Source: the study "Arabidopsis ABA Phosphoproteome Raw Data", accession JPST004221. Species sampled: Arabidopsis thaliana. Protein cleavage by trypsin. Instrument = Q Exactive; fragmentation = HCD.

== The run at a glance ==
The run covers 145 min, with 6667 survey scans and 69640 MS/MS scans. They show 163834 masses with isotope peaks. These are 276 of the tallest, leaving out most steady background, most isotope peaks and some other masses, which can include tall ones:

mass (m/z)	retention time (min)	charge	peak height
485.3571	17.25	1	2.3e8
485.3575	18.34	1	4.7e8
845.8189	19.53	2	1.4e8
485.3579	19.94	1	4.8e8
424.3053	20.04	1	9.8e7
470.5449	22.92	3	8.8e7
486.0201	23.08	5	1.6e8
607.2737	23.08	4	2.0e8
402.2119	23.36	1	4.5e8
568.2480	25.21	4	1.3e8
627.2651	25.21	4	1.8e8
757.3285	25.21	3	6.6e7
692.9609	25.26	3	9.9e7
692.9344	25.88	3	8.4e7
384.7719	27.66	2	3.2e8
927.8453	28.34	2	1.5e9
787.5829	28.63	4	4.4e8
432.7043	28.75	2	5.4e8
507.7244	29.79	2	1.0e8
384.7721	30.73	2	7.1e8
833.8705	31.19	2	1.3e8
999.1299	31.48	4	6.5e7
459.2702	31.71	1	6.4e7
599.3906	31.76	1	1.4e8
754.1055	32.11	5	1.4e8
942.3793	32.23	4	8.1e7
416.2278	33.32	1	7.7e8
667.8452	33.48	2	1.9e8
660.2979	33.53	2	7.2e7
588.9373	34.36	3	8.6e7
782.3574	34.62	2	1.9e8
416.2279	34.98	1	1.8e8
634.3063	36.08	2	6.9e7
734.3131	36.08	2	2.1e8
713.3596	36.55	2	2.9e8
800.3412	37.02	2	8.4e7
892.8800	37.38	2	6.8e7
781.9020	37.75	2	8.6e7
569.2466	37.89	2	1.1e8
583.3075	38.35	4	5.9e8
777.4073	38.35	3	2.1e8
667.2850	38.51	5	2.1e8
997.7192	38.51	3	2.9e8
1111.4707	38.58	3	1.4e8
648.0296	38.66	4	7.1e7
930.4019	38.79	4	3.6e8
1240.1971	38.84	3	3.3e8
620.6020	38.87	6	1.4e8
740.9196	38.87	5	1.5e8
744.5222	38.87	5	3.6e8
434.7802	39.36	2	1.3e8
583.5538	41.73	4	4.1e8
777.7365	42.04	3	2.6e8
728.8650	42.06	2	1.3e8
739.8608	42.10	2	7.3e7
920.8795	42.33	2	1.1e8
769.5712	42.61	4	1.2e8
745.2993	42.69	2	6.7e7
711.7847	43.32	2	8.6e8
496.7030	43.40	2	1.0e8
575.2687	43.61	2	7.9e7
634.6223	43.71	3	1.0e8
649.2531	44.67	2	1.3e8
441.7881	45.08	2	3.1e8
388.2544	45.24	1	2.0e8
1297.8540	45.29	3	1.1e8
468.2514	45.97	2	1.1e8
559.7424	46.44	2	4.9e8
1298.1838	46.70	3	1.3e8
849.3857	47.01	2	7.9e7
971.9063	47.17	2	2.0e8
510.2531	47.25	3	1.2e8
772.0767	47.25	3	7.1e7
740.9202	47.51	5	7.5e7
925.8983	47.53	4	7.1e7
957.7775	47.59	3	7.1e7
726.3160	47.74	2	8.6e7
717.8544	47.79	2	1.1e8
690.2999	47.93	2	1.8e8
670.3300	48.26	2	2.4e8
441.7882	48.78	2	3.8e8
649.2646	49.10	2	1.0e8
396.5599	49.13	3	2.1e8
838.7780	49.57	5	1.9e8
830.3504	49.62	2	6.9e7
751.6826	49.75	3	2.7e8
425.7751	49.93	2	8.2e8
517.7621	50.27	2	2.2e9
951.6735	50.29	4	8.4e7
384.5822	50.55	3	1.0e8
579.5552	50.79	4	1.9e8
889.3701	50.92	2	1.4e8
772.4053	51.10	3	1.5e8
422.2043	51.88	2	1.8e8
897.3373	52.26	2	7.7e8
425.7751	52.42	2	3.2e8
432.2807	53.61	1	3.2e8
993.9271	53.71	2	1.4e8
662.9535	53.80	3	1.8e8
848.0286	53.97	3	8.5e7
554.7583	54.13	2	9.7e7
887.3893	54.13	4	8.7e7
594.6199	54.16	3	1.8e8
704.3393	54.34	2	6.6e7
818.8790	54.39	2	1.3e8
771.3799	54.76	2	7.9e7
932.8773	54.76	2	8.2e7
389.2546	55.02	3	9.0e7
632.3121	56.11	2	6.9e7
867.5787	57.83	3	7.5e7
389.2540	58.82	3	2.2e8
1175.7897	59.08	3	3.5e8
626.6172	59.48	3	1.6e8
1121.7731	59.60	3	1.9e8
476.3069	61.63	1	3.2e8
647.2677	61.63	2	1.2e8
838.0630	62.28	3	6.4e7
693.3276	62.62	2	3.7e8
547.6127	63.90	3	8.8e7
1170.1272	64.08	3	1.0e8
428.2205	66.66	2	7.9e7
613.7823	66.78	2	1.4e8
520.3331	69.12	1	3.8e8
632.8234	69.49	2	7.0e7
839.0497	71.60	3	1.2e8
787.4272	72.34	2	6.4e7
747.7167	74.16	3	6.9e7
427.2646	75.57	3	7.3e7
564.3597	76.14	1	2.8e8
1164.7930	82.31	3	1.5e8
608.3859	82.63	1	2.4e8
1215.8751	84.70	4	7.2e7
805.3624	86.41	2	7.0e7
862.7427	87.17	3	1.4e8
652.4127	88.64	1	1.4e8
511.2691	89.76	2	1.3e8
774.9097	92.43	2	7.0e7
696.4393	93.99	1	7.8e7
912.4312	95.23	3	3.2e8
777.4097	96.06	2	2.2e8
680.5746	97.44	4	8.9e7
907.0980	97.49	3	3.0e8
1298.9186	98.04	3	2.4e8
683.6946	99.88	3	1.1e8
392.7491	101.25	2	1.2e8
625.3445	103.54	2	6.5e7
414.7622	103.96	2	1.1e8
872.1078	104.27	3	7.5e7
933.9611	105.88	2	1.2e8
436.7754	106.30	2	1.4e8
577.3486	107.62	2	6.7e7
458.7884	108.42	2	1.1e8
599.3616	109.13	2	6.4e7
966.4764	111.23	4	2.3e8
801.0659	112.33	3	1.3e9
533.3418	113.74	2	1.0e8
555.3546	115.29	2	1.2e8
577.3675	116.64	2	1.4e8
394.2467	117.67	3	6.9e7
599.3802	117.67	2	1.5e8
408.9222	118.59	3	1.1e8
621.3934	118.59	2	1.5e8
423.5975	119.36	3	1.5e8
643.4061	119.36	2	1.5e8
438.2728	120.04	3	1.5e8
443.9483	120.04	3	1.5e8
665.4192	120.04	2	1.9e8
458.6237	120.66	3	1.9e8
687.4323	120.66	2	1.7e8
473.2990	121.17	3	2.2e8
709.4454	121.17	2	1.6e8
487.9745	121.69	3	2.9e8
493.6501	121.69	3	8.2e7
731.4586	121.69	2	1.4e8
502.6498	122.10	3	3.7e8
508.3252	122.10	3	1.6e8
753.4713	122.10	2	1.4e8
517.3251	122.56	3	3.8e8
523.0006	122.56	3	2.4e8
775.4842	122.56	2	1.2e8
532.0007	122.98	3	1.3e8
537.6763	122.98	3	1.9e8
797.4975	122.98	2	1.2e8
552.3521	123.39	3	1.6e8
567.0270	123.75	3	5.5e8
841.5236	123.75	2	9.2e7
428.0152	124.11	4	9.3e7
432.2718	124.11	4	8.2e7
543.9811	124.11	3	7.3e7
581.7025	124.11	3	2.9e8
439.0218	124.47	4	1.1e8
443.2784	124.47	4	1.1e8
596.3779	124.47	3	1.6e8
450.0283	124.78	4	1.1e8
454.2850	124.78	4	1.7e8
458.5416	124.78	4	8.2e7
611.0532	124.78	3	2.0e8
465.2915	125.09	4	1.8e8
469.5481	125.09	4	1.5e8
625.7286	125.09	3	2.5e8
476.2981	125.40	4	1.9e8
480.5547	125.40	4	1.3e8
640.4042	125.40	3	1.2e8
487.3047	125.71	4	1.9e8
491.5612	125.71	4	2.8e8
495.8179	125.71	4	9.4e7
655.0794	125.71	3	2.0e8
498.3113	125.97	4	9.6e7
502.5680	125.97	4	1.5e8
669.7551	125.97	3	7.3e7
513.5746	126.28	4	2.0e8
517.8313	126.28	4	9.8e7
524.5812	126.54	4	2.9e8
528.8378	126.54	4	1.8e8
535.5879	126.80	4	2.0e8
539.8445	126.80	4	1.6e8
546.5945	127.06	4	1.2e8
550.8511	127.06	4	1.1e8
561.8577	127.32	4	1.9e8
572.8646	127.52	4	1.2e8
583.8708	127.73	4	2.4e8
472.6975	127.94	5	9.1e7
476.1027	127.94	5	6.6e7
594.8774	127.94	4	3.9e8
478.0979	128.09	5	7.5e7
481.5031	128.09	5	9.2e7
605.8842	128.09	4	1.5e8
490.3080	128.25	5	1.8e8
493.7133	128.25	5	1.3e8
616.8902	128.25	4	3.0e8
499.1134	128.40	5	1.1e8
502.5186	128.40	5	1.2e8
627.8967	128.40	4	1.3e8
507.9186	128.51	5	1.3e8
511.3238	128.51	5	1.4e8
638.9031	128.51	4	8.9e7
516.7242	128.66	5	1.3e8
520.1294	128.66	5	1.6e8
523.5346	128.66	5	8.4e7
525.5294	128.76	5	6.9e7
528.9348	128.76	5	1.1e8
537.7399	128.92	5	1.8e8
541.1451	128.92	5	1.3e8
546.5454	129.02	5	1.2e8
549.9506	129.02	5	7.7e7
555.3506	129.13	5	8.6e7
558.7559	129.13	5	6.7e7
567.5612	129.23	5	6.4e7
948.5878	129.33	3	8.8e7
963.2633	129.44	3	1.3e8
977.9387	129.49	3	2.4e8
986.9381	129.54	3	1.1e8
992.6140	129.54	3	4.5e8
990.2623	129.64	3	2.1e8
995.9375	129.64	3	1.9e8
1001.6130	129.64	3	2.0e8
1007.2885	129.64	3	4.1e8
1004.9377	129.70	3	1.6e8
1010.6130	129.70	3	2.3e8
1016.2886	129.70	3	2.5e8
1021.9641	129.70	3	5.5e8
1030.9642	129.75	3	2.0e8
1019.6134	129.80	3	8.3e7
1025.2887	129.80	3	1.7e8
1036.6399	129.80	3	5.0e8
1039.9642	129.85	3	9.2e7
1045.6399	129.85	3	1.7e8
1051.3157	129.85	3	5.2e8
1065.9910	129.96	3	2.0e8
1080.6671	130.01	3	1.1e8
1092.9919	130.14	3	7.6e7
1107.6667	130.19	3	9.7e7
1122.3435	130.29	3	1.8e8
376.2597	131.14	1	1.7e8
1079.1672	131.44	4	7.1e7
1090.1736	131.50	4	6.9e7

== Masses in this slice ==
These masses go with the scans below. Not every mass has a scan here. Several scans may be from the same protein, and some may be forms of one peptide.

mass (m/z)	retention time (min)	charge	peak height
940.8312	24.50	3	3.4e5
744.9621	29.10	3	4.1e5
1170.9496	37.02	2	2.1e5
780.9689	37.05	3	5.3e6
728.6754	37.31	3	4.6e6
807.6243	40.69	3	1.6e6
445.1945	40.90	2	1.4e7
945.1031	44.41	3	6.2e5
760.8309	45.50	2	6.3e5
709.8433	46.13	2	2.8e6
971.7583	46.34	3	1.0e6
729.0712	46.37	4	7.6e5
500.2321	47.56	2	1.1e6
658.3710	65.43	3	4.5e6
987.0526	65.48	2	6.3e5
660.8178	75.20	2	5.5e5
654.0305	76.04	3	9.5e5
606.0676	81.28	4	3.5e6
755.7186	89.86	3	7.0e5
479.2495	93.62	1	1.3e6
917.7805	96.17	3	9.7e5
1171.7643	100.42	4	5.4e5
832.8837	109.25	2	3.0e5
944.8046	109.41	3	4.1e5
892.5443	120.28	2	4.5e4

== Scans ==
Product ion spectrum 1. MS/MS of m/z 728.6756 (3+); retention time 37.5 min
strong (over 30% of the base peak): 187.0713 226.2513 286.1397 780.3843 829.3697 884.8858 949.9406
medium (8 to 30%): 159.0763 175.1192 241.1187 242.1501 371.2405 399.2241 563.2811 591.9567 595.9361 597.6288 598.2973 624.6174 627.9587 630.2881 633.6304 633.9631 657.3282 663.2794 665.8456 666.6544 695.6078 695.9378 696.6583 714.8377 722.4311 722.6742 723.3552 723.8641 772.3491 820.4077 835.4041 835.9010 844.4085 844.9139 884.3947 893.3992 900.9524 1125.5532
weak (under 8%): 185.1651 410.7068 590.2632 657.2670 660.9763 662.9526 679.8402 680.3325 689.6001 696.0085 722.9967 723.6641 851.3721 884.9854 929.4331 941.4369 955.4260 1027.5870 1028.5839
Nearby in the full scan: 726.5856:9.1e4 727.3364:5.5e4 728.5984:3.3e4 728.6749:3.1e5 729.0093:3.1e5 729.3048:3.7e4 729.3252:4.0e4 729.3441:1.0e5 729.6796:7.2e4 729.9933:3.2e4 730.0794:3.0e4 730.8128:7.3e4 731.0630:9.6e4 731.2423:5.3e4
Peak annotations: {"y1+ +R": 175.1192, "y3+ +PV": 371.2405, "y6+ +GKS[+79.9663]": 723.3552, "y7+ +P": 820.4077, "y7++": 410.7068, "y10+ +PAH": 1125.5532, "y10++": 563.2811, "y12++ +ST": 657.3282, "y13++ +D": 714.8377, "y14++ +D": 772.3491, "y15++ +N": 829.3697, "y16++ +Q": 893.3992, "y17++ +L": 949.9406, "y17+++": 633.6304, "y18+++ +V": 666.6544, "b2+ +DA": 187.0713, "b3+ +V": 286.1397, "b4+ +L": 399.2241, "y7-H3PO4+": 722.4311, "y10-H3PO4+": 1027.5870, "y13-H3PO4++": 665.8456, "y15-H3PO4++": 780.3843, "y16-H3PO4++": 844.4085, "y16-H2O++": 884.3947, "y16-NH3++": 884.8858, "y17-H3PO4++": 900.9524, "y17-NH3++": 941.4369, "a2+": 159.0763, "prec-H3PO4+++": 696.0085, "prec-H2O+++": 722.6742, "prec-NH3+++": 722.9967, "int(LQ)": 242.1501, "y17+++ M+1": 633.9631, "y16-H3PO4++ M+1": 844.9139, "y10-H3PO4+ M+1": 1028.5839}
First choice: DAVLQNDDSTPAHPGKS[+79.9663]PVR
Confidence: firm
Protein: CDPK-related kinase 2 (CRK2, Q9LJL9)

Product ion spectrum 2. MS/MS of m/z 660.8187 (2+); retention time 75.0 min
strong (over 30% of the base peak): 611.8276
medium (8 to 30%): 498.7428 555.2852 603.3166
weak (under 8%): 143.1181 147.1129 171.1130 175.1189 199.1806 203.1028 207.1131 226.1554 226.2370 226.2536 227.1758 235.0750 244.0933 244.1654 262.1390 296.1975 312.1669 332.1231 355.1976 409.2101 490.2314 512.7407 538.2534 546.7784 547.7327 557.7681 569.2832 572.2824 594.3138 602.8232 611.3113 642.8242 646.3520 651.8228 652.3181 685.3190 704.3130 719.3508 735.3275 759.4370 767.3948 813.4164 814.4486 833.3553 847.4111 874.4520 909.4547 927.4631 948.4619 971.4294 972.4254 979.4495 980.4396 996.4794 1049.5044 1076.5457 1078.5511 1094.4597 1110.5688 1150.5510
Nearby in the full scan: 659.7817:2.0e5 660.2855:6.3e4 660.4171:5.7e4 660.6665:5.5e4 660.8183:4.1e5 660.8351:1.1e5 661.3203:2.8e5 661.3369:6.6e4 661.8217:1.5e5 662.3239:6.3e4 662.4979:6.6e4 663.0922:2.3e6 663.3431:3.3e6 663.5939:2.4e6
Peak annotations: {"y1+ +K": 147.1129, "y2+ +D": 262.1390, "y3+ +F": 409.2101, "y4+ +E": 538.2534, "y5+ +F": 685.3190, "y6+ +K": 813.4164, "y7+ +N": 927.4631, "y8+ +S[+79.9663]": 1094.4597, "y8++": 547.7327, "b2+ +LL": 227.1758, "y7-H2O+": 909.4547, "y8-H3PO4+": 996.4794, "y8-H3PO4++": 498.7428, "y9-H3PO4++": 555.2852, "b3-H3PO4+": 296.1975, "b7-H3PO4+": 814.4486, "b9-H3PO4+": 1076.5457, "a2+": 199.1806, "prec-H3PO4++": 611.8276}
First choice: LLS[+79.9663]NKFEFDK
Confidence: firm
Protein: EF-hand domain-containing protein (AXX17_At4g44130, A0A178V2T0)

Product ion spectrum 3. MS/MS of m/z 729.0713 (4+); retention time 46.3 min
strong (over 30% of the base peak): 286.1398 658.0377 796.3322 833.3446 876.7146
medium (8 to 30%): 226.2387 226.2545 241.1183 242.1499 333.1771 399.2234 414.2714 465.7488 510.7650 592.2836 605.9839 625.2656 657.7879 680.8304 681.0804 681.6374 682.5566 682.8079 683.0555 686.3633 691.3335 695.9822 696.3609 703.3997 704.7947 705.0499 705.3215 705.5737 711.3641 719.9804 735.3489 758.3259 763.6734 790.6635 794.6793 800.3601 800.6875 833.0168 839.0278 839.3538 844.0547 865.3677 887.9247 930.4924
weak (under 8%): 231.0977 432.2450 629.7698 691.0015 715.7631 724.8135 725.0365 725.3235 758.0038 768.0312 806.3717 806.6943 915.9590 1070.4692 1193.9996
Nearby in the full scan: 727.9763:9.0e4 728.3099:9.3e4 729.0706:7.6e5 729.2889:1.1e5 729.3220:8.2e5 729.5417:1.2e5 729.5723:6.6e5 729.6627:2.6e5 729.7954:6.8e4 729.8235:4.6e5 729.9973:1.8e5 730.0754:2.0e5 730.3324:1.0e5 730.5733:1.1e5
Peak annotations: {"y4+": 414.2714, "y9++": 510.7650, "y13++": 735.3489, "y16++ +PAH": 887.9247, "y16+++": 592.2836, "y18+++ +ST[+79.9663]": 681.6374, "y19+++ +D": 719.9804, "y20+++ +D": 758.3259, "y21++ +N": 1193.9996, "y21+++": 796.3322, "y22+++ +Q": 839.0278, "y23+++ +L": 876.7146, "y23++++": 657.7879, "y24++++ +V": 682.5566, "b3+ +DAV": 286.1398, "b4+ +L": 399.2234, "y5-H3PO4++": 242.1499, "y13-H3PO4++": 686.3633, "y19-H2O++": 1070.4692, "prec-NH3++++": 724.8135, "y23++++ M+1": 658.0377, "y24++++ M+1": 682.8079, "y24++++ M+2": 683.0555}
First choice: DAVLQNDDST[+79.9663]PAHPGKS[+79.9663]PVRSS[+79.9663]PAVK
Confidence: tentative
Close rivals: DAVLQNDDS[+79.9663]TPAHPGKS[+79.9663]PVRSS[+79.9663]PAVK (speculative); DAVLQNDDST[+79.9663]PAHPGKS[+79.9663]PVRS[+79.9663]SPAVK (speculative)
Localization is not certain.
Protein: CDPK-related kinase 2 (CRK2, Q9LJL9)

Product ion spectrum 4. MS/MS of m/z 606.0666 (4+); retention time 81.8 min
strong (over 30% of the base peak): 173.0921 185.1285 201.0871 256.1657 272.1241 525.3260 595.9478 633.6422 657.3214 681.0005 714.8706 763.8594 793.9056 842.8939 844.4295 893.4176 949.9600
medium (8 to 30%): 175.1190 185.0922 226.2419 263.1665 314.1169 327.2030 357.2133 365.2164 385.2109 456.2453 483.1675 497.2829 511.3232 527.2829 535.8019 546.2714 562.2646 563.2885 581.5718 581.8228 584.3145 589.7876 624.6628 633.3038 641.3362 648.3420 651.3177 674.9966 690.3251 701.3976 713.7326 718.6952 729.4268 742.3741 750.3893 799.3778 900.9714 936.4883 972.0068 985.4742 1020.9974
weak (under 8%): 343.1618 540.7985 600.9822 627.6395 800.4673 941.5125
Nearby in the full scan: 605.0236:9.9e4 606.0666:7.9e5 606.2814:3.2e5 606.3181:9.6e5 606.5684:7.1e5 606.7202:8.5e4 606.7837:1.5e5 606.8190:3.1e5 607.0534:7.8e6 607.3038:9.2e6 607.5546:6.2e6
Peak annotations: {"y1+ +R": 175.1190, "y6+": 729.4268, "y6++": 365.2164, "y8+ +PD": 941.5125, "b2+ +SP": 185.0922, "b3+ +S": 272.1241, "prec-H3PO4++++": 581.5718, "prec-H3PO4++++ M+1": 581.8228}
First choice: SPSFSVKPELS[+79.9663]IKPDPESLKR
Confidence: tentative
Close rivals: SPSFS[+79.9663]VKPELSIKPDPESLKR (speculative)
Localization is not certain.
Protein: AT1G73930 protein (At1g73930, B9DFN8)

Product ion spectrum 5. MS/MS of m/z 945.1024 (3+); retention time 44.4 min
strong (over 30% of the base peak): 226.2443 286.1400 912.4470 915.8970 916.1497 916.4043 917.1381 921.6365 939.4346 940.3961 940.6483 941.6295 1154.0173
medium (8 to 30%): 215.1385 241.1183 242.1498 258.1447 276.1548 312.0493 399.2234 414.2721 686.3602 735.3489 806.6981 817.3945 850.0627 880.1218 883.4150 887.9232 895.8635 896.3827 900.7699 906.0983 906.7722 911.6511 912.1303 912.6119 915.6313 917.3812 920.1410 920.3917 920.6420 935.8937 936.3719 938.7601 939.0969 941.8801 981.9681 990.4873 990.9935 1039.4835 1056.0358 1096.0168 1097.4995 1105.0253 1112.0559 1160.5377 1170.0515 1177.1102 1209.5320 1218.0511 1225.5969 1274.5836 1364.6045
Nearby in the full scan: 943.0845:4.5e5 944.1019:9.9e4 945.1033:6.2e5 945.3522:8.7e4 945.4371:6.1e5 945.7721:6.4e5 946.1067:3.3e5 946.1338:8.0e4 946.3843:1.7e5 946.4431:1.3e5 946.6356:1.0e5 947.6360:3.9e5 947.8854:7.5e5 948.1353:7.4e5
Relative to scan 1, the neutral mass is about 649.28 Da heavier. Shared peaks include scan 1's b3+ and b4+. Shifted by that mass, divided by the ion's charge: that scan's y7++ to 735.3489 (y13++ here), y10++ to 887.9232 (y16++ here), y12++ to 981.9681 (y18++ here), y13++ to 1039.4835 (y19++ here), y15++ to 1154.0173 (y21++ here).
Peak annotations: {"y4+": 414.2721, "y13++": 735.3489, "y16++ +PAH": 887.9232, "y18++ +ST": 981.9681, "y19++ +D": 1039.4835, "y21++ +ND": 1154.0173, "y22++ +Q": 1218.0511, "y23++ +L": 1274.5836, "y23+++": 850.0627, "b3+ +DAV": 286.1400, "b4+ +L": 399.2234, "b13+": 1364.6045, "y5-H3PO4++": 242.1498, "y13-H3PO4++": 686.3602, "y19-H3PO4++": 990.4873, "y21-H3PO4++": 1105.0253, "y23-H3PO4++": 1225.5969, "b9-H2O+": 940.3961, "b12-H2O+": 1209.5320, "a3+": 258.1447, "prec-H3PO4+++": 912.4470, "prec-H2O+++": 939.0969, "prec-NH3+++": 939.4346, "y19-H3PO4++ M+1": 990.9935}
First choice: DAVLQNDDSTPAHPGKS[+79.9663]PVRSS[+79.9663]PAVK
Confidence: tentative
Close rivals: DAVLQNDDSTPAHPGKS[+79.9663]PVRS[+79.9663]SPAVK (speculative); DAVLQNDDSTPAHPGKSPVRS[+79.9663]S[+79.9663]PAVK (speculative)
Localization is not certain.
Protein: CDPK-related kinase 2 (CRK2, Q9LJL9)

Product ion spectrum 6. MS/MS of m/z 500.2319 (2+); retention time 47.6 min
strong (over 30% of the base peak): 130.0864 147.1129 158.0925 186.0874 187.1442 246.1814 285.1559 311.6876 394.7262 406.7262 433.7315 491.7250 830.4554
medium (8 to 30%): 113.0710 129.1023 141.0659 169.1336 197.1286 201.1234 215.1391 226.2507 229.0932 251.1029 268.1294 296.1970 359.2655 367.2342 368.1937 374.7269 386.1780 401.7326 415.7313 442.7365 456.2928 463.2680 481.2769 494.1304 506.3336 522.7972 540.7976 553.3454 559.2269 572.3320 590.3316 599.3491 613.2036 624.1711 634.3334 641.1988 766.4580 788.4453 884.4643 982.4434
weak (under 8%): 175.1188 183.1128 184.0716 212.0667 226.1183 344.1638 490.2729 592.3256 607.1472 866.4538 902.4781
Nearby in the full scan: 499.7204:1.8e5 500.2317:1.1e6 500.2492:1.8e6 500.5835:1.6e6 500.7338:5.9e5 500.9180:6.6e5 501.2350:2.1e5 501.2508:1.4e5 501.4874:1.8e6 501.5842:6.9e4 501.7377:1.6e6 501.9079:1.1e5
Peak annotations: {"y1+ +K": 147.1129, "y2+ +V": 246.1814, "y3+ +L": 359.2655, "y4+ +F": 506.3336, "b2+ +NN": 229.0932, "b4+ +NC[+47.9847]": 494.1304, "b5+ +F": 641.1988, "y1-H2O+": 129.1023, "y1-NH3+": 130.0864, "b2-NH3+": 212.0667, "b5-NH3+": 624.1711, "a5+": 613.2036}
First choice: NNNC[+47.9847]FLVK
Confidence: good
Protein: Large ribosomal subunit protein eL28z (RPL28A, O82204)

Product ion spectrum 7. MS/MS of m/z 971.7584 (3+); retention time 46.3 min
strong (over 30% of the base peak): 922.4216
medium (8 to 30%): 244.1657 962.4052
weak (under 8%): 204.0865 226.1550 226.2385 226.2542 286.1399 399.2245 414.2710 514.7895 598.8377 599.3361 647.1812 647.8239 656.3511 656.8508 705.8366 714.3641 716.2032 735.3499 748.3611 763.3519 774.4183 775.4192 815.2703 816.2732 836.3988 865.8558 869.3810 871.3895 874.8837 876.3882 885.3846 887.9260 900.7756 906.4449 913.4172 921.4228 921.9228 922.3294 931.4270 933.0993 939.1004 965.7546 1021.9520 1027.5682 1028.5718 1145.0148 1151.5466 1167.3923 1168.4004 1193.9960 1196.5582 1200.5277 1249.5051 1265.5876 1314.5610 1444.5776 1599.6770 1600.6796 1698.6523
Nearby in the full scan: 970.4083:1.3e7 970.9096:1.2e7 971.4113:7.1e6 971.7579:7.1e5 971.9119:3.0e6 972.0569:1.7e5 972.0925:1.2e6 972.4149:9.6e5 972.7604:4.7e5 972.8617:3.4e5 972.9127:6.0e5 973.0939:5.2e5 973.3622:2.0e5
Peak annotations: {"y4+": 414.2710, "y13++": 735.3499, "y16++ +PAH": 887.9260, "y18++ +ST[+79.9663]": 1021.9520, "y21++ +NDD": 1193.9960, "y23++ +LQ": 1314.5610, "b3+ +DAV": 286.1399, "b4+ +L": 399.2245, "b13+": 1444.5776, "y8-NH3+": 906.4449, "y21-H3PO4++": 1145.0148, "y22-NH3++": 1249.5051, "y23-H3PO4++": 1265.5876, "prec-H3PO4+++": 939.1004, "prec-H2O+++": 965.7546}
First choice: DAVLQNDDST[+79.9663]PAHPGKS[+79.9663]PVRSS[+79.9663]PAVK
Confidence: tentative
Close rivals: DAVLQNDDS[+79.9663]TPAHPGKS[+79.9663]PVRSS[+79.9663]PAVK (speculative); DAVLQNDDST[+79.9663]PAHPGKS[+79.9663]PVRS[+79.9663]SPAVK (speculative); DAVLQNDDST[+79.9663]PAHPGKSPVRS[+79.9663]S[+79.9663]PAVK (speculative)
Localization is not certain.
Protein: CDPK-related kinase 2 (CRK2, Q9LJL9), if the peptide is right

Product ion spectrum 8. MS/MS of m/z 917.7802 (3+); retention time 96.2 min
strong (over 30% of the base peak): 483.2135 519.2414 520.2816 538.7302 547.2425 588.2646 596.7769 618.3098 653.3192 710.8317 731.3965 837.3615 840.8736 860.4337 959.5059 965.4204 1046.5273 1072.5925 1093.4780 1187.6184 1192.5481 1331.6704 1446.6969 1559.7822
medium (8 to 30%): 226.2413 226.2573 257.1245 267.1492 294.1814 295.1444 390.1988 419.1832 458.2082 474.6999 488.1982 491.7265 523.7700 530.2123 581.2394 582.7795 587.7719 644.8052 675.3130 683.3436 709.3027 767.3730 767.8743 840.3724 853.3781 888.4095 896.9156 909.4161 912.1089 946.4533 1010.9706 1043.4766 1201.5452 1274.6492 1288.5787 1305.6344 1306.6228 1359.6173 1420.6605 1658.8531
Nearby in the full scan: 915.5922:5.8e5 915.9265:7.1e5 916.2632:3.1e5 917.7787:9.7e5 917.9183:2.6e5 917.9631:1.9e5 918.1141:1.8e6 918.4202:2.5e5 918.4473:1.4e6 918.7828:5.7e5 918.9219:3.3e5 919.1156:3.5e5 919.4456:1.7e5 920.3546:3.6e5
Peak annotations: {"y3+ +NEK": 390.1988, "y4+ +E": 519.2414, "y5+ +V": 618.3098, "y6+ +L": 731.3965, "y7+ +E": 860.4337, "y8+ +V": 959.5059, "y9+ +I": 1072.5925, "y10+ +D": 1187.6184, "y11+ +S": 1274.6492, "y12+ +G": 1331.6704, "y13+ +D": 1446.6969, "y14+ +L": 1559.7822, "y15+ +V": 1658.8531, "b5+": 581.2394, "b6+ +Q": 709.3027, "b7+ +Q": 837.3615, "b7++": 419.1832, "b8+ +Q": 965.4204, "b8++": 483.2135, "b9+ +Q": 1093.4780, "b9++": 547.2425, "b10+ +V": 1192.5481, "b10++": 596.7769, "b11+ +L": 1305.6344, "b11++": 653.3192, "b12+ +D": 1420.6605, "b12++": 710.8317, "b15++ +GSD": 840.3724, "b16++ +I": 896.9156, "b17++ +V": 946.4533, "b18++ +E": 1010.9706, "b8-NH3++": 474.6999, "b9-NH3++": 538.7302, "b10-H2O++": 587.7719, "b10-NH3++": 588.2646, "b11-NH3++": 644.8052, "b16-NH3++": 888.4095, "prec-NH3+++": 912.1089, "int(QQ)": 257.1245, "b15++ M+1": 840.8736}
First choice: SNNHQQQQQVLDGSDIVELVENEK
Confidence: firm
Protein: EF-hand domain-containing protein (AXX17_At4g44130, A0A178V2T0)

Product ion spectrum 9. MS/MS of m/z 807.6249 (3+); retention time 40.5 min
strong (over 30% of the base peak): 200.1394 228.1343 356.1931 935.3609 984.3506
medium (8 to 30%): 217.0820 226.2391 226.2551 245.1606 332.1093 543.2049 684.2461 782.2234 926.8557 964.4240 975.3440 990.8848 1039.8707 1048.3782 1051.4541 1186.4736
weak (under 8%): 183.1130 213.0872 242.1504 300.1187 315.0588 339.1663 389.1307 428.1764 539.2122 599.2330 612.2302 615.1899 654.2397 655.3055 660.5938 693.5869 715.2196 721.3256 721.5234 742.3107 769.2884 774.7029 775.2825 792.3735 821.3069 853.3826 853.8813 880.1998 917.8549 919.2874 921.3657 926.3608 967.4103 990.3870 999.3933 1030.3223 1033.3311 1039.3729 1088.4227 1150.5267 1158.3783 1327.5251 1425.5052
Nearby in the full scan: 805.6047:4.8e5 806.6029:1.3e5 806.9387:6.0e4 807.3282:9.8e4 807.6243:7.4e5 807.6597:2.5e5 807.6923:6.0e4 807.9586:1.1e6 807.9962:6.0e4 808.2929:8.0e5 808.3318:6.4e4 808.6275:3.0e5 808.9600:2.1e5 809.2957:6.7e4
Peak annotations: {"y2+ +S[+79.9663]E": 315.0588, "y7+": 880.1998, "y17++": 1033.3311, "b2+ +NI": 228.1343, "b3+ +Q": 356.1931, "b6+ +PDS": 655.3055, "y2-H3PO4+": 217.0820, "y3-H3PO4+": 332.1093, "y4-H3PO4+": 389.1307, "y7-H3PO4+": 782.2234, "y8-H3PO4+": 919.2874, "y12-H3PO4+": 1425.5052, "y17-H3PO4++": 984.3506, "y18-H3PO4++": 1048.3782, "b3-NH3+": 339.1663, "b9-H2O+": 967.4103, "b19-H3PO4++": 1088.4227, "a2+": 200.1394, "int(PD)": 213.0872, "int(IQ)": 242.1504, "int(PDS)": 300.1187, "int(QPDS)": 428.1764, "int(PDSQD)": 543.2049}
First choice: NIQPDSQDSYQQHPS[+79.9663]EGDS[+79.9663]E
Confidence: firm
Protein: AAA+ ATPase domain-containing protein (At5g53540, A0A654GAV3)

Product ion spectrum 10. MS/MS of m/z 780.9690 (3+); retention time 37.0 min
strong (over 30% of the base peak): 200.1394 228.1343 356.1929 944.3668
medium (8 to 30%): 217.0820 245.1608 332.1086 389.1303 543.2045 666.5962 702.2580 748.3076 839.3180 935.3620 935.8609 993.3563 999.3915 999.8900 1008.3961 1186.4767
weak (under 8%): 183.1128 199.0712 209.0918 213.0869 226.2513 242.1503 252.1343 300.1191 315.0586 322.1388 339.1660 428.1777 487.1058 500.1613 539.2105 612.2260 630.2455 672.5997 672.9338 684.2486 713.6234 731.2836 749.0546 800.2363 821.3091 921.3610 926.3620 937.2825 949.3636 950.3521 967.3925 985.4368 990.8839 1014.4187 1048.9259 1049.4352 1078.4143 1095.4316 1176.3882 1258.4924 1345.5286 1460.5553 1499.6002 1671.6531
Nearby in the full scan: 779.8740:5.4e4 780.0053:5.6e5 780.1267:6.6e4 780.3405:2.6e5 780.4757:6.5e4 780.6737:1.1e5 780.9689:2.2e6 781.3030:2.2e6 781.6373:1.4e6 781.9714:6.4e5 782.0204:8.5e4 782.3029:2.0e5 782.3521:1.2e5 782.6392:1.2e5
Relative to scan 9, the neutral mass is about 79.97 Da lighter. Shared peaks include scan 9's b2+, b3+ and y2+. Moved by the same mass, divided by the ion's charge: scan 9's y7+ to 800.2363, y17++ to 993.3563.
Peak annotations: {"y2+ +S[+79.9663]E": 315.0586, "y4+ +GD": 487.1058, "y7+ +PSE": 800.2363, "y17++": 993.3563, "b2+ +NI": 228.1343, "b3+ +Q": 356.1929, "y2-H3PO4+": 217.0820, "y3-H3PO4+": 332.1086, "y4-H3PO4+": 389.1303, "y7-H3PO4+": 702.2580, "y8-H3PO4+": 839.3180, "y10-H3PO4+": 1095.4316, "y10-NH3+": 1176.3882, "y11-H3PO4+": 1258.4924, "y12-H3PO4+": 1345.5286, "y13-H3PO4+": 1460.5553, "y17-H3PO4++": 944.3668, "y18-H3PO4++": 1008.3961, "b3-NH3+": 339.1660, "a2+": 200.1394, "prec-H3PO4+++": 748.3076, "int(PD)": 213.0869, "int(IQ)": 242.1503, "int(PDS)": 300.1191, "int(QPDS)": 428.1777, "int(PDSQD)": 543.2045}
First choice: NIQPDSQDSYQQHPSEGDS[+79.9663]E
Confidence: firm
Protein: AAA+ ATPase domain-containing protein (At5g53540, A0A654GAV3)

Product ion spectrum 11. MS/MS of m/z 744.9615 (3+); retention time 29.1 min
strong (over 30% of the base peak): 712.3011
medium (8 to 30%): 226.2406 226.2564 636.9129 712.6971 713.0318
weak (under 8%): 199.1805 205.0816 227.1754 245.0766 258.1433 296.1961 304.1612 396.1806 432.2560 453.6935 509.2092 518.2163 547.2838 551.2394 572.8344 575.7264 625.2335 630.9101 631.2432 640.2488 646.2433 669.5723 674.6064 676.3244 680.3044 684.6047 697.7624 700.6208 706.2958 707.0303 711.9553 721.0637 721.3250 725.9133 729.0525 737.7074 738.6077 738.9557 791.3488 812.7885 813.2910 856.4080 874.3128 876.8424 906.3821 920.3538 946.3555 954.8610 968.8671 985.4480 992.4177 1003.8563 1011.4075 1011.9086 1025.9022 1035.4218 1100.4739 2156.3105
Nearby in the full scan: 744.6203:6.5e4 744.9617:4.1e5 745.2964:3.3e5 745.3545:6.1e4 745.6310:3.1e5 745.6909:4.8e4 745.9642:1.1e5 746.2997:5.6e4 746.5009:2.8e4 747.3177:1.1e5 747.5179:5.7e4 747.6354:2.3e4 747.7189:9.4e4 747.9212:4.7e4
Peak annotations: {"y3+ +REK": 432.2560, "y4+ +D": 547.2838, "y5+ +E": 676.3244, "y6+ +D": 791.3488, "y6++": 396.1806, "y7+ +D": 906.3821, "y7++": 453.6935, "y8+ +E": 1035.4218, "y8++": 518.2163, "y9++ +D": 575.7264, "y10++ +E": 640.2488, "y11++ +D": 697.7624, "y13++ +DD": 812.7885, "y14++ +K": 876.8424, "y15++ +S": 920.3538, "y16++ +S[+79.9663]": 1003.8563, "y16+++": 669.5723, "b2+ +LL": 227.1754, "y2-H2O+": 258.1433, "y8-H2O++": 509.2092, "y10-H2O++": 631.2432, "y16-H3PO4++": 954.8610, "y17-H3PO4++": 1011.4075, "b3-H3PO4+": 296.1961, "b8-H3PO4+": 856.4080, "b9-H3PO4+": 985.4480, "b10-H3PO4+": 1100.4739, "a2+": 199.1805, "prec-H3PO4+++": 712.3011, "prec-H2O+++": 738.9557, "int(DE)": 245.0766, "y13++ M+1": 813.2910, "y17-H3PO4++ M+1": 1011.9086}
First choice: LLS[+79.9663]SKDDDEDEDDEDREK
Confidence: firm
Protein: Double-strand break repair protein MRE11 (MRE11, Q9XGM2)

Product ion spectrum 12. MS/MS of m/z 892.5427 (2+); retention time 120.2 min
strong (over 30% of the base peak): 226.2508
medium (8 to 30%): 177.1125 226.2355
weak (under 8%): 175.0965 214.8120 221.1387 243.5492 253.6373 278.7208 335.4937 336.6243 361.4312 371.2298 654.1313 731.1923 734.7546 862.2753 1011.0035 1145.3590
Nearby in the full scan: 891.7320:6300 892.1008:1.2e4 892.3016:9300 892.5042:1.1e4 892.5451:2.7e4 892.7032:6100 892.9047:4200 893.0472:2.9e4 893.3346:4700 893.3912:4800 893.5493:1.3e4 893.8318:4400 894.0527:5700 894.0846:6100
Peak annotations: nothing assigned
First choice: unassigned

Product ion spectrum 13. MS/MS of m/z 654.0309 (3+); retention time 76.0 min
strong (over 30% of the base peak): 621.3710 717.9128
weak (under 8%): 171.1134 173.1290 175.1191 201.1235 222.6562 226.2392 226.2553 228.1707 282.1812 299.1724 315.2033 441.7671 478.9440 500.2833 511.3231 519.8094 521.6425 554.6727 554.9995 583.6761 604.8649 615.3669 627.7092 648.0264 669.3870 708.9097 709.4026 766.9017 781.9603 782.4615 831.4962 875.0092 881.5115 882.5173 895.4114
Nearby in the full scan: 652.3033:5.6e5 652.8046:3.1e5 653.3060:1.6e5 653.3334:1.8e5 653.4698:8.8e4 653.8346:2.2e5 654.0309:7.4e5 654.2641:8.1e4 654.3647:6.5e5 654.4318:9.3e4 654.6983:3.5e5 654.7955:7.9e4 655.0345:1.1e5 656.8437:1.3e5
Peak annotations: {"y1+ +R": 175.1191, "y3++ +LR": 222.6562, "y13++": 766.9017, "b2+ +LS": 201.1235, "b9+": 881.5115, "y7-H3PO4++": 441.7671, "y9-H3PO4++": 519.8094, "y11-H3PO4++": 604.8649, "y12-H3PO4++": 669.3870, "y13-H3PO4++": 717.9128, "y14-H3PO4++": 781.9603, "y15-H3PO4++": 831.4962, "y16-H3PO4++": 875.0092, "b3-H2O+": 282.1812, "a2+": 173.1290, "prec-H3PO4+++": 621.3710, "prec-H2O+++": 648.0264, "int(GL)": 171.1134, "int(VK)": 228.1707, "int(SVK)": 315.2033, "y14-H3PO4++ M+1": 782.4615, "b9+ M+1": 882.5173}
First choice: LSVKPEGLGVQQLS[+79.9663]LRR
Confidence: firm
Protein: AT1G73930 protein (At1g73930, B9DFN8)

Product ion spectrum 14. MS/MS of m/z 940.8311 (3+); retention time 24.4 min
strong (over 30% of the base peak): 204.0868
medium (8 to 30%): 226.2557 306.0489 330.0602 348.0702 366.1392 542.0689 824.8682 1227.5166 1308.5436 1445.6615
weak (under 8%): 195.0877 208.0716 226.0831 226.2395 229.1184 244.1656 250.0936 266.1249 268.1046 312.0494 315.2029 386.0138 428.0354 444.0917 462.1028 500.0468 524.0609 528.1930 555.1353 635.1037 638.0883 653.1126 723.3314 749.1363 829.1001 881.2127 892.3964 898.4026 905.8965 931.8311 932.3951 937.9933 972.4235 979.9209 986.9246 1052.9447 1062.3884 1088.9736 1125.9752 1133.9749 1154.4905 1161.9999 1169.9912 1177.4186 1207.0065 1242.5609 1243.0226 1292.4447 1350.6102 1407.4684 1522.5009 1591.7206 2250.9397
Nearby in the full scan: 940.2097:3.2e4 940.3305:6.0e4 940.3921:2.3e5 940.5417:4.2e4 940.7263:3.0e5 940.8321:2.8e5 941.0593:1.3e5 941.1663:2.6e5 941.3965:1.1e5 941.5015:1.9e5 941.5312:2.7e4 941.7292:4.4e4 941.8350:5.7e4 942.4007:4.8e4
Peak annotations: nothing assigned
First choice: no confident match

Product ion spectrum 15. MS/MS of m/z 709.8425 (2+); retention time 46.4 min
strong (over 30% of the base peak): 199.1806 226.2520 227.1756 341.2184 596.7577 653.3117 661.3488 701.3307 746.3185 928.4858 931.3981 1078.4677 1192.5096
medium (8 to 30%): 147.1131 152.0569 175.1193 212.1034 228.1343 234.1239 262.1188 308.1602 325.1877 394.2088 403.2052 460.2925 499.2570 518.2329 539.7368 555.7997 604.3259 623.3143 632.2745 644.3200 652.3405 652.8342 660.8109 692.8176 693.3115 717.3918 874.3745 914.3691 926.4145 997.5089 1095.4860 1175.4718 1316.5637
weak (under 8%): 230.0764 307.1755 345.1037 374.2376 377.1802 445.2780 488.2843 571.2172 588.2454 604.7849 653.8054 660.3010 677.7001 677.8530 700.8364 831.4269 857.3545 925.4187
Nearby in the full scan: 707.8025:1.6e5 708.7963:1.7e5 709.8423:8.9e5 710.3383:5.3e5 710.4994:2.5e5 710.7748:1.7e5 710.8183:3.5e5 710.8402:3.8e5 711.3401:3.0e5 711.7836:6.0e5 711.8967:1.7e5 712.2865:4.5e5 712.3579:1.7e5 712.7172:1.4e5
Peak annotations: {"y1+ +R": 175.1193, "y3+ +NN": 403.2052, "y4+ +D": 518.2329, "y5+ +N": 632.2745, "y6+ +N": 746.3185, "y7+ +Q": 874.3745, "y8+ +G": 931.3981, "y9+ +F": 1078.4677, "y9++": 539.7368, "y10+ +N": 1192.5096, "y10++": 596.7577, "b2+ +LL": 227.1756, "b3+ +N": 341.2184, "b4+ +F": 488.2843, "y7-NH3+": 857.3545, "y8-NH3+": 914.3691, "y10-NH3++": 588.2454, "a2+": 199.1806, "a4+": 460.2925, "prec-H2O++": 700.8364, "prec-NH3++": 701.3307, "int(LN)": 228.1343, "int(ND)": 230.0764, "int(NF-CO)": 234.1239, "int(NF)": 262.1188}
First choice: LLNFGQNNDNNR
Confidence: firm
Protein: Protein high chlorophyll fluorescent 107 (HCF107, Q8RWG2)

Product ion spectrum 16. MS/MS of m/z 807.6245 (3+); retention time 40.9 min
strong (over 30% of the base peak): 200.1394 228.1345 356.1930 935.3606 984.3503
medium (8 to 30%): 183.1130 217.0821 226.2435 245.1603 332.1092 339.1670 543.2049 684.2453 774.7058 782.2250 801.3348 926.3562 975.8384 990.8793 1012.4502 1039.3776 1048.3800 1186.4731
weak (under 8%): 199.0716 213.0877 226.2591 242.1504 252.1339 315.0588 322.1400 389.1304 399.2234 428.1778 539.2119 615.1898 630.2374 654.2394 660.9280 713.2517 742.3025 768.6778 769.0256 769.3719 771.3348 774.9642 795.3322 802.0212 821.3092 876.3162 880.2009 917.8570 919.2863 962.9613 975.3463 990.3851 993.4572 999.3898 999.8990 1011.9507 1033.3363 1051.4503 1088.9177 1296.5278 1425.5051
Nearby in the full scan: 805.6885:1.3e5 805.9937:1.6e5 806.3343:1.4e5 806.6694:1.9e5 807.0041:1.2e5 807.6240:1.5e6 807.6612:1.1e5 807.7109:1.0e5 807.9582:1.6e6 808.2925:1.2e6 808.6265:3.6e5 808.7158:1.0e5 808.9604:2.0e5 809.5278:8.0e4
Same precursor as scan 9 and at about the same time. Recurring here: scan 9's b2+, b3+, y2+, y7+ and y17++.
Peak annotations: {"y2+ +S[+79.9663]E": 315.0588, "y7+": 880.2009, "y17++": 1033.3363, "b2+ +NI": 228.1345, "b3+ +Q": 356.1930, "b13++": 771.3348, "y2-H3PO4+": 217.0821, "y3-H3PO4+": 332.1092, "y4-H3PO4+": 389.1304, "y7-H3PO4+": 782.2250, "y8-H3PO4+": 919.2863, "y12-H3PO4+": 1425.5051, "y12-H3PO4++": 713.2517, "y17-H3PO4++": 984.3503, "y18-H3PO4++": 1048.3800, "b3-NH3+": 339.1670, "a2+": 200.1394, "prec-H3PO4+++": 774.9642, "int(PD)": 213.0877, "int(IQ)": 242.1504, "int(QPDS)": 428.1778, "int(PDSQD)": 543.2049, "int(PDSQDS)": 630.2374}
First choice: NIQPDSQDSYQQHPS[+79.9663]EGDS[+79.9663]E
Confidence: good
Protein: AAA+ ATPase domain-containing protein (At5g53540, A0A654GAV3)

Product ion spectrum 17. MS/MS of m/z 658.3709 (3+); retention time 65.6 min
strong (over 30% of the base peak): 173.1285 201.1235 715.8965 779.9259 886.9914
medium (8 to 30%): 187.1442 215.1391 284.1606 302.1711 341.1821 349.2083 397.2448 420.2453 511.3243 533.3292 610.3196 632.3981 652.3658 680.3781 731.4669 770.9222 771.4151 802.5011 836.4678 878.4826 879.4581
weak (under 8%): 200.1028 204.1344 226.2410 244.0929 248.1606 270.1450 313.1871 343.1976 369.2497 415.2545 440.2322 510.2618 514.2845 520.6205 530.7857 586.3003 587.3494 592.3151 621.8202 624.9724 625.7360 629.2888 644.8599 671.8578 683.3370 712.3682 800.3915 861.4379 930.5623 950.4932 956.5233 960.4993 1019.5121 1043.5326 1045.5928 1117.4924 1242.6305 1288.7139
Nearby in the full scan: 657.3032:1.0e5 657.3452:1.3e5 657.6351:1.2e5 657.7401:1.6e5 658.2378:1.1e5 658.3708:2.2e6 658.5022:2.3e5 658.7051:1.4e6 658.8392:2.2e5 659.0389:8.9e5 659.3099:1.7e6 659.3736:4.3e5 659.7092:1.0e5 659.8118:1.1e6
Peak annotations: {"y2+ +TK": 248.1606, "y3+ +T": 349.2083, "y4+ +A": 420.2453, "y5+ +L": 533.3292, "y6+ +V": 632.3981, "y7+ +V": 731.4669, "y8+ +A": 802.5011, "y9+ +Q": 930.5623, "y10+ +D": 1045.5928, "y11++ +K": 587.3494, "y12+ +D": 1288.7139, "y12++": 644.8599, "y13++ +A": 680.3781, "y14++ +A": 715.8965, "y15++ +Q": 779.9259, "y16++ +I": 836.4678, "y17++ +T": 886.9914, "b2+ +TV": 201.1235, "b3+ +T": 302.1711, "b4+ +I": 415.2545, "b10+": 1043.5326, "b11++ +Q": 586.3003, "b12+ +A": 1242.6305, "b12++": 621.8202, "y13-NH3++": 671.8578, "y15-H2O++": 770.9222, "y15-NH3++": 771.4151, "y17-NH3++": 878.4826, "b3-H2O+": 284.1606, "b4-H2O+": 397.2448, "a2+": 173.1285, "prec-H2O+++": 652.3658, "int(TI-CO)": 187.1442, "int(QA)": 200.1028, "int(TI)": 215.1391, "int(DQ)": 244.0929, "int(IQA)": 313.1871, "int(TIQ)": 343.1976}
First choice: TVTIQAADKDQAVVLATTK
Confidence: firm
Protein: Large ribosomal subunit protein eL28z (RPL28A, O82204)

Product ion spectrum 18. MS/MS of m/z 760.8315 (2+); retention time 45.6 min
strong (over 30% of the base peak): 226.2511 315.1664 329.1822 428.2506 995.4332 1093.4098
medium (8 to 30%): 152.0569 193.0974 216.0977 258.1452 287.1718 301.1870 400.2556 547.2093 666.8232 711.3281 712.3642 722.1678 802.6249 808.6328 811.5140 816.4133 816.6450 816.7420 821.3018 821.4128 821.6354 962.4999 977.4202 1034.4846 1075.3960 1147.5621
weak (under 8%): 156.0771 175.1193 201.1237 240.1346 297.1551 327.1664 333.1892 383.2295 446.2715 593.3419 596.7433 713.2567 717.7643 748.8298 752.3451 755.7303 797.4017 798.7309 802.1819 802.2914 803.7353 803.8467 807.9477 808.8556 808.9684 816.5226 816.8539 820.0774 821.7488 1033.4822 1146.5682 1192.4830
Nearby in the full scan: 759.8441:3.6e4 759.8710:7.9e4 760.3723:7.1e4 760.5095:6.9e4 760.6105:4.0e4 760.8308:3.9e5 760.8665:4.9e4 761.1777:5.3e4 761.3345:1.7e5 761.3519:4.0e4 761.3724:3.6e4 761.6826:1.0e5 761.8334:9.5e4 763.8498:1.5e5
Peak annotations: {"y9+": 1093.4098, "y9++": 547.2093, "y10+ +V": 1192.4830, "y10++": 596.7433, "b2+ +LS": 201.1237, "b3+ +G": 258.1452, "b4+ +A": 329.1822, "b5+ +V": 428.2506, "y9-H3PO4+": 995.4332, "y9-H2O+": 1075.3960, "b3-H2O+": 240.1346, "a4+": 301.1870, "a5+": 400.2556, "int(SGA)": 216.0977, "int(SGAV)": 315.1664}
First choice: LSGAVPSSS[+79.9663]TYDEK
Confidence: speculative
Close rivals: LSGAVPSS[+79.9663]STYDEK (speculative); LSGAVPSSST[+79.9663]YDEK (speculative); LSGAVPS[+79.9663]SSTYDEK (speculative)
Localization is not certain.
Protein: Paired amphipathic helix protein Sin3-like 3 (SNL3, O48686)

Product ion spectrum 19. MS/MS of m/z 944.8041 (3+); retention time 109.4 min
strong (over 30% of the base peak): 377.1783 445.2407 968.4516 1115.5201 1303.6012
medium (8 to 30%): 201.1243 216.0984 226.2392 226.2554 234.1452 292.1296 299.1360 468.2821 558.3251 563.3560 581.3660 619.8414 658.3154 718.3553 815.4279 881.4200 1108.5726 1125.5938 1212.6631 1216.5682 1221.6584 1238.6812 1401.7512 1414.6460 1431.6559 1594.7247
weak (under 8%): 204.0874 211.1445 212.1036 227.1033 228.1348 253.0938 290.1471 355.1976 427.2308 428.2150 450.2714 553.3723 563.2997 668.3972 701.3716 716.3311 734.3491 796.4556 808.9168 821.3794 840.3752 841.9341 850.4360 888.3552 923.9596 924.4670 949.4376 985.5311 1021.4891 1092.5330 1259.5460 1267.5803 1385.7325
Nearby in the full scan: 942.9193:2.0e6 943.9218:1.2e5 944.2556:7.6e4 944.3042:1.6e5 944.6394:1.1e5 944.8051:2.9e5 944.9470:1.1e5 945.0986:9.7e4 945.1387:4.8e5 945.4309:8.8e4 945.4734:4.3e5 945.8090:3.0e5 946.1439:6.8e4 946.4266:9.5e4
Peak annotations: {"y2+ +SK": 234.1452, "y4+ +PN": 445.2407, "y5+ +L": 558.3251, "y6+ +C[+57.0215]": 718.3553, "y7+ +Y": 881.4200, "y8+ +S": 968.4516, "y9+ +F": 1115.5201, "y10+ +T": 1216.5682, "y11+ +S": 1303.6012, "y12+ +Q": 1431.6559, "y12++": 716.3311, "y13+ +Y": 1594.7247, "b4+": 355.1976, "b5+ +L": 468.2821, "b6+ +I": 581.3660, "b7+ +S": 668.3972, "b8+ +Q": 796.4556, "b11+ +SQN": 1125.5938, "b12+ +L": 1238.6812, "b13+ +Y": 1401.7512, "y4-H2O+": 427.2308, "y4-NH3+": 428.2150, "b5-H2O+": 450.2714, "b6-H2O+": 563.3560, "b11-NH3+": 1108.5726, "b12-NH3+": 1221.6584, "a6+": 553.3723, "int(LS)": 201.1243, "int(PL)": 211.1445, "int(PN)": 212.1036, "int(SQ)": 216.0984, "int(NL)": 228.1348, "int(YQ)": 292.1296, "int(PNS)": 299.1360}
First choice: GPLSLISQSQNLYQSTFSYC[+57.0215]LPNSK
Confidence: firm
Protein: Peptidase A1 domain-containing protein (At3g54400, A0A384KZH7)

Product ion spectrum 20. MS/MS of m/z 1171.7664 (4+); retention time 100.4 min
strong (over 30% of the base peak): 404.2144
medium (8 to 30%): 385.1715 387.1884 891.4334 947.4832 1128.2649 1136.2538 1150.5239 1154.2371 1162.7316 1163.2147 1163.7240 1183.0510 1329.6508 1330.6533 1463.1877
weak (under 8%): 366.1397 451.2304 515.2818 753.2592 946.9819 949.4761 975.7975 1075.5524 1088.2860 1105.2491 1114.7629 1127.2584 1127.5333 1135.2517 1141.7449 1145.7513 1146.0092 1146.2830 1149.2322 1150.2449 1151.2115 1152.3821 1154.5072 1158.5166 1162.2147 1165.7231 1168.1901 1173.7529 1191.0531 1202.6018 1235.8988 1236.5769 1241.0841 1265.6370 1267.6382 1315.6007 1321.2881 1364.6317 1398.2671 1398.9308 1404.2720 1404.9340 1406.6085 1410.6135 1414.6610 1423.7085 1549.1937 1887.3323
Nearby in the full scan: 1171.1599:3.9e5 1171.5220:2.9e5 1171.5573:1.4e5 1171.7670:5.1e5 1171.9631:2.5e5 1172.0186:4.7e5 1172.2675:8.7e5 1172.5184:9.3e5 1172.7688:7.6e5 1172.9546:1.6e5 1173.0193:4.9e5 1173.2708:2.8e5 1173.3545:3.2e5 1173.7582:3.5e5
Peak annotations: nothing assigned
First choice: none found

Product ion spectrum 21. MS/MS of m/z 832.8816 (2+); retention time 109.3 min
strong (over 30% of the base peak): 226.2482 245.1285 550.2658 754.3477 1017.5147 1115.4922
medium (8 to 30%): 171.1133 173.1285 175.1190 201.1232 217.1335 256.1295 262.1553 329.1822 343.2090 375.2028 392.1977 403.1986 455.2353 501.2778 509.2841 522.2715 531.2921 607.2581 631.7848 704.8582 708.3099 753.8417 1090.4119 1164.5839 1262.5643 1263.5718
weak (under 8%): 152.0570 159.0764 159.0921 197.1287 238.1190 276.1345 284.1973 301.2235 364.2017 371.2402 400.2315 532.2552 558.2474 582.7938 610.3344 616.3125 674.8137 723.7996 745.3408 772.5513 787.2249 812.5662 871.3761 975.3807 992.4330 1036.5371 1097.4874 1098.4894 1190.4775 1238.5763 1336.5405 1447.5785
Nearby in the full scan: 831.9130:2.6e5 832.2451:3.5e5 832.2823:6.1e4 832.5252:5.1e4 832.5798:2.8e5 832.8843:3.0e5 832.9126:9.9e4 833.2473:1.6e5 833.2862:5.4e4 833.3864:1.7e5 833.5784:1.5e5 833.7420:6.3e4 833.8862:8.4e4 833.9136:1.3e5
Peak annotations: {"y1+ +R": 175.1190, "y3+ +PA": 343.2090, "y5+ +PS[+79.9663]": 607.2581, "y6+ +T": 708.3099, "y7+ +Y": 871.3761, "y9+ +PF": 1115.4922, "y9++": 558.2474, "y10+ +F": 1262.5643, "y10++": 631.7848, "y12++ +PF": 753.8417, "b2+ +AS": 159.0764, "b3+ +P": 256.1295, "b4+ +F": 403.1986, "b5+ +F": 550.2658, "y5-H3PO4+": 509.2841, "y6-H3PO4+": 610.3344, "y9-H3PO4+": 1017.5147, "y9-H2O+": 1097.4874, "y10-H3PO4+": 1164.5839, "y10-H3PO4++": 582.7938, "y12-H3PO4++": 704.8582, "b3-H2O+": 238.1190, "b5-H2O+": 532.2552, "a4+": 375.2028, "a5+": 522.2715, "int(PF-CO)": 217.1335, "int(PF)": 245.1285, "int(PFF)": 392.1977, "y12++ M+1": 754.3477, "y9-H2O+ M+1": 1098.4894, "y10+ M+1": 1263.5718}
First choice: ASPFFPFYTPS[+79.9663]PAR
Confidence: firm
Protein: CDPK-related kinase 2 (CRK2, Q9LJL9) (or a close relative)

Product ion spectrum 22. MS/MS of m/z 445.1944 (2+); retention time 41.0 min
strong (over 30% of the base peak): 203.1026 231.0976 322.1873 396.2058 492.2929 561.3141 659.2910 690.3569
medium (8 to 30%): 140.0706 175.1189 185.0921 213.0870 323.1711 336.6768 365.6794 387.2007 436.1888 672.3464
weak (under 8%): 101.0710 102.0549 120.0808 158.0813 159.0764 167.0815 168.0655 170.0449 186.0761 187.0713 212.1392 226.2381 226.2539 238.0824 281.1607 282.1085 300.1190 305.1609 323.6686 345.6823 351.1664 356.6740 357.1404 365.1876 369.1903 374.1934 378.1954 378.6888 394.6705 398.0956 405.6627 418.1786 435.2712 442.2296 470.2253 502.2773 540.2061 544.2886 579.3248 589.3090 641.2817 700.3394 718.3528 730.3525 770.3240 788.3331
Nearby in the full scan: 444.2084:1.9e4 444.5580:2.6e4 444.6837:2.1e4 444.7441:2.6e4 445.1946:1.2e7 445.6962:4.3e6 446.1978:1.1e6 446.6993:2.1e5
Peak annotations: {"y1+ +R": 175.1189, "y2+ +F": 322.1873, "y3+ +I": 435.2712, "y4+ +G": 492.2929, "y5+ +S[+79.9663]": 659.2910, "y6+ +E": 788.3331, "y6++": 394.6705, "b2+ +TE": 231.0976, "b3+ +S[+79.9663]": 398.0956, "y2-NH3+": 305.1609, "y5-H3PO4+": 561.3141, "y5-H2O+": 641.2817, "y5-H3PO4++": 281.1607, "y6-H3PO4+": 690.3569, "y6-H2O+": 770.3240, "y6-H3PO4++": 345.6823, "b2-H2O+": 213.0870, "b3-H3PO4+": 300.1190, "b4-H3PO4+": 357.1404, "b5-H3PO4+": 470.2253, "a2+": 203.1026, "prec-H3PO4++": 396.2058, "prec-H2O++": 436.1888, "immonium E": 102.0549, "immonium F": 120.0808}
First choice: TES[+79.9663]GIFR
Confidence: firm
Protein: CDPK-related kinase 2 (CRK2, Q9LJL9) (or a close relative)

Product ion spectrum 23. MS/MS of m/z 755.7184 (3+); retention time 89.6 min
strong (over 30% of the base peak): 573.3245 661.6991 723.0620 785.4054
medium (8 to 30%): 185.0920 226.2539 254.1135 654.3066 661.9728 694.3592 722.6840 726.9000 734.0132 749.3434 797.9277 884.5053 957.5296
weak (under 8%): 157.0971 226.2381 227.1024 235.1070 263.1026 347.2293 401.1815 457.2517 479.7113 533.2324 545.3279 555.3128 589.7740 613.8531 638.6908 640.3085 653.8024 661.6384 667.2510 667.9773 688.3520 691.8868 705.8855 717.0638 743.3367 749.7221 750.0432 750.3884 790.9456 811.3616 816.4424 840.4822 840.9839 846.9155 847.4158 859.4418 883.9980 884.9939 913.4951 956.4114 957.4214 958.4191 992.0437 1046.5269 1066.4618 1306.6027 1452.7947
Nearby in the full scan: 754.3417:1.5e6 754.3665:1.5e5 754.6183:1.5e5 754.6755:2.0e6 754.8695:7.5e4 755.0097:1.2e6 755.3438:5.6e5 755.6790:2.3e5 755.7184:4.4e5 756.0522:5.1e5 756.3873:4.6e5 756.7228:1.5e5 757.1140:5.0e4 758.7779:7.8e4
Peak annotations: {"y3+ +SLK": 347.2293, "y5+ +PE": 573.3245, "y6+ +D": 688.3520, "y7+ +P": 785.4054, "y8+ +K": 913.4951, "y8++": 457.2517, "y11++ +LSI": 613.8531, "y13+ +PE": 1452.7947, "y13++": 726.9000, "y14++ +K": 790.9456, "y15++ +V": 840.4822, "y16++ +S": 883.9980, "y17++ +F": 957.5296, "y17+++": 638.6908, "y18+++ +S[+79.9663]": 694.3592, "b2+ +SP": 185.0920, "b15++": 846.9155, "y5-H2O+": 555.3128, "y18-H3PO4++": 992.0437, "b3-H3PO4+": 254.1135, "b4-H3PO4+": 401.1815, "b6-H2O+": 667.2510, "b13-H3PO4++": 691.8868, "b15-H3PO4++": 797.9277, "a2+": 157.0971, "prec-H3PO4+++": 723.0620, "prec-H2O+++": 749.7221, "prec-NH3+++": 750.0432, "int(PE)": 227.1024, "int(FS)": 235.1070, "y15++ M+1": 840.9839, "b15++ M+1": 847.4158, "y16++ M+1": 884.5053}
First choice: SPS[+79.9663]FSVKPELSIKPDPESLK
Confidence: good
Close rivals: S[+79.9663]PSFSVKPELSIKPDPESLK (speculative)
Localization is not certain.
Protein: AT1G73930 protein (At1g73930, B9DFN8)

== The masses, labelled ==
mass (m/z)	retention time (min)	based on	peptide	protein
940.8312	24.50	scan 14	unassigned	-
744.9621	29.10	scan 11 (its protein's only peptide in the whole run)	LLS[+79.9663]SKDDDEDEDDEDREK	MRE11 (rests on one peptide)
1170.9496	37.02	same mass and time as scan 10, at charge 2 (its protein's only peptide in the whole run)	NIQPDSQDSYQQHPSEGDS[+79.9663]E	AAA+ ATPase domain-containing protein (A0A654GAV3) (rests on one peptide)
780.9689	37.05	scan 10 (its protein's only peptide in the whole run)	NIQPDSQDSYQQHPSEGDS[+79.9663]E	AAA+ ATPase domain-containing protein (A0A654GAV3) (rests on one peptide)
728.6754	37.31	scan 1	DAVLQNDDSTPAHPGKS[+79.9663]PVR	CRK2
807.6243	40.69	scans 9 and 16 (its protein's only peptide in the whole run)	NIQPDSQDSYQQHPS[+79.9663]EGDS[+79.9663]E	AAA+ ATPase domain-containing protein (A0A654GAV3) (rests on one peptide)
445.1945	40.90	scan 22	TES[+79.9663]GIFR	CRK2 (or a close relative)
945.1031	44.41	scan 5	DAVLQNDDSTPAHPGKS[+79.9663]PVRSS[+79.9663]PAVK (site uncertain)	CRK2
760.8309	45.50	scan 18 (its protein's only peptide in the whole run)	LSGAVPSSS[+79.9663]TYDEK (site uncertain)	SNL3 (rests on one peptide)
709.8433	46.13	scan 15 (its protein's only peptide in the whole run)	LLNFGQNNDNNR	HCF107 (rests on one peptide)
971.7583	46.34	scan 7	DAVLQNDDST[+79.9663]PAHPGKS[+79.9663]PVRSS[+79.9663]PAVK (only a guess)	CRK2, if the peptide is right
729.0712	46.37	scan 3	DAVLQNDDST[+79.9663]PAHPGKS[+79.9663]PVRSS[+79.9663]PAVK (site uncertain)	CRK2
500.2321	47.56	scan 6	NNNC[+47.9847]FLVK	RPL28A
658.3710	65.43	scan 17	TVTIQAADKDQAVVLATTK	RPL28A
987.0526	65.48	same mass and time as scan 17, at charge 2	TVTIQAADKDQAVVLATTK	RPL28A
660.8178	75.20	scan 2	LLS[+79.9663]NKFEFDK	EF-hand domain-containing protein (A0A178V2T0)
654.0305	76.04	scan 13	LSVKPEGLGVQQLS[+79.9663]LRR	AT1G73930 protein (B9DFN8)
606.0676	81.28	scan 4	SPSFSVKPELS[+79.9663]IKPDPESLKR (site uncertain)	AT1G73930 protein (B9DFN8)
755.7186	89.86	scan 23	SPS[+79.9663]FSVKPELSIKPDPESLK (site uncertain)	AT1G73930 protein (B9DFN8)
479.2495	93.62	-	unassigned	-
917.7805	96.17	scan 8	SNNHQQQQQVLDGSDIVELVENEK	EF-hand domain-containing protein (A0A178V2T0)
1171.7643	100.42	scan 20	unassigned	-
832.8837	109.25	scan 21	ASPFFPFYTPS[+79.9663]PAR	CRK2 (or a close relative)
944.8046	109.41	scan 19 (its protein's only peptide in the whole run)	GPLSLISQSQNLYQSTFSYC[+57.0215]LPNSK	Peptidase A1 domain-containing protein (A0A384KZH7) (rests on one peptide)
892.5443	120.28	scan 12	unassigned	-

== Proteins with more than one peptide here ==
- Scans 1, 3, 5, 21 and 22: 4 peptides of CDPK-related kinase 2 (CRK2, Q9LJL9). These scans cover residues 21-60 and 352-358 of its 599 residues. 2 of the peptides could also come from a close relative. Scan 7 may belong here too.
- Scans 2 and 8: 2 peptides of EF-hand domain-containing protein (AXX17_At4g44130, A0A178V2T0). These scans cover residues 5-28 and 248-257 of its 375 residues.
- Scans 4, 13 and 23: 3 peptides of AT1G73930 protein (At1g73930, B9DFN8). These scans cover residues 4-24 and 352-368 of its 623 residues.
- Scans 6 and 17: 2 peptides of Large ribosomal subunit protein eL28z (RPL28A, O82204). These scans cover residues 15-22 and 56-74 of its 143 residues.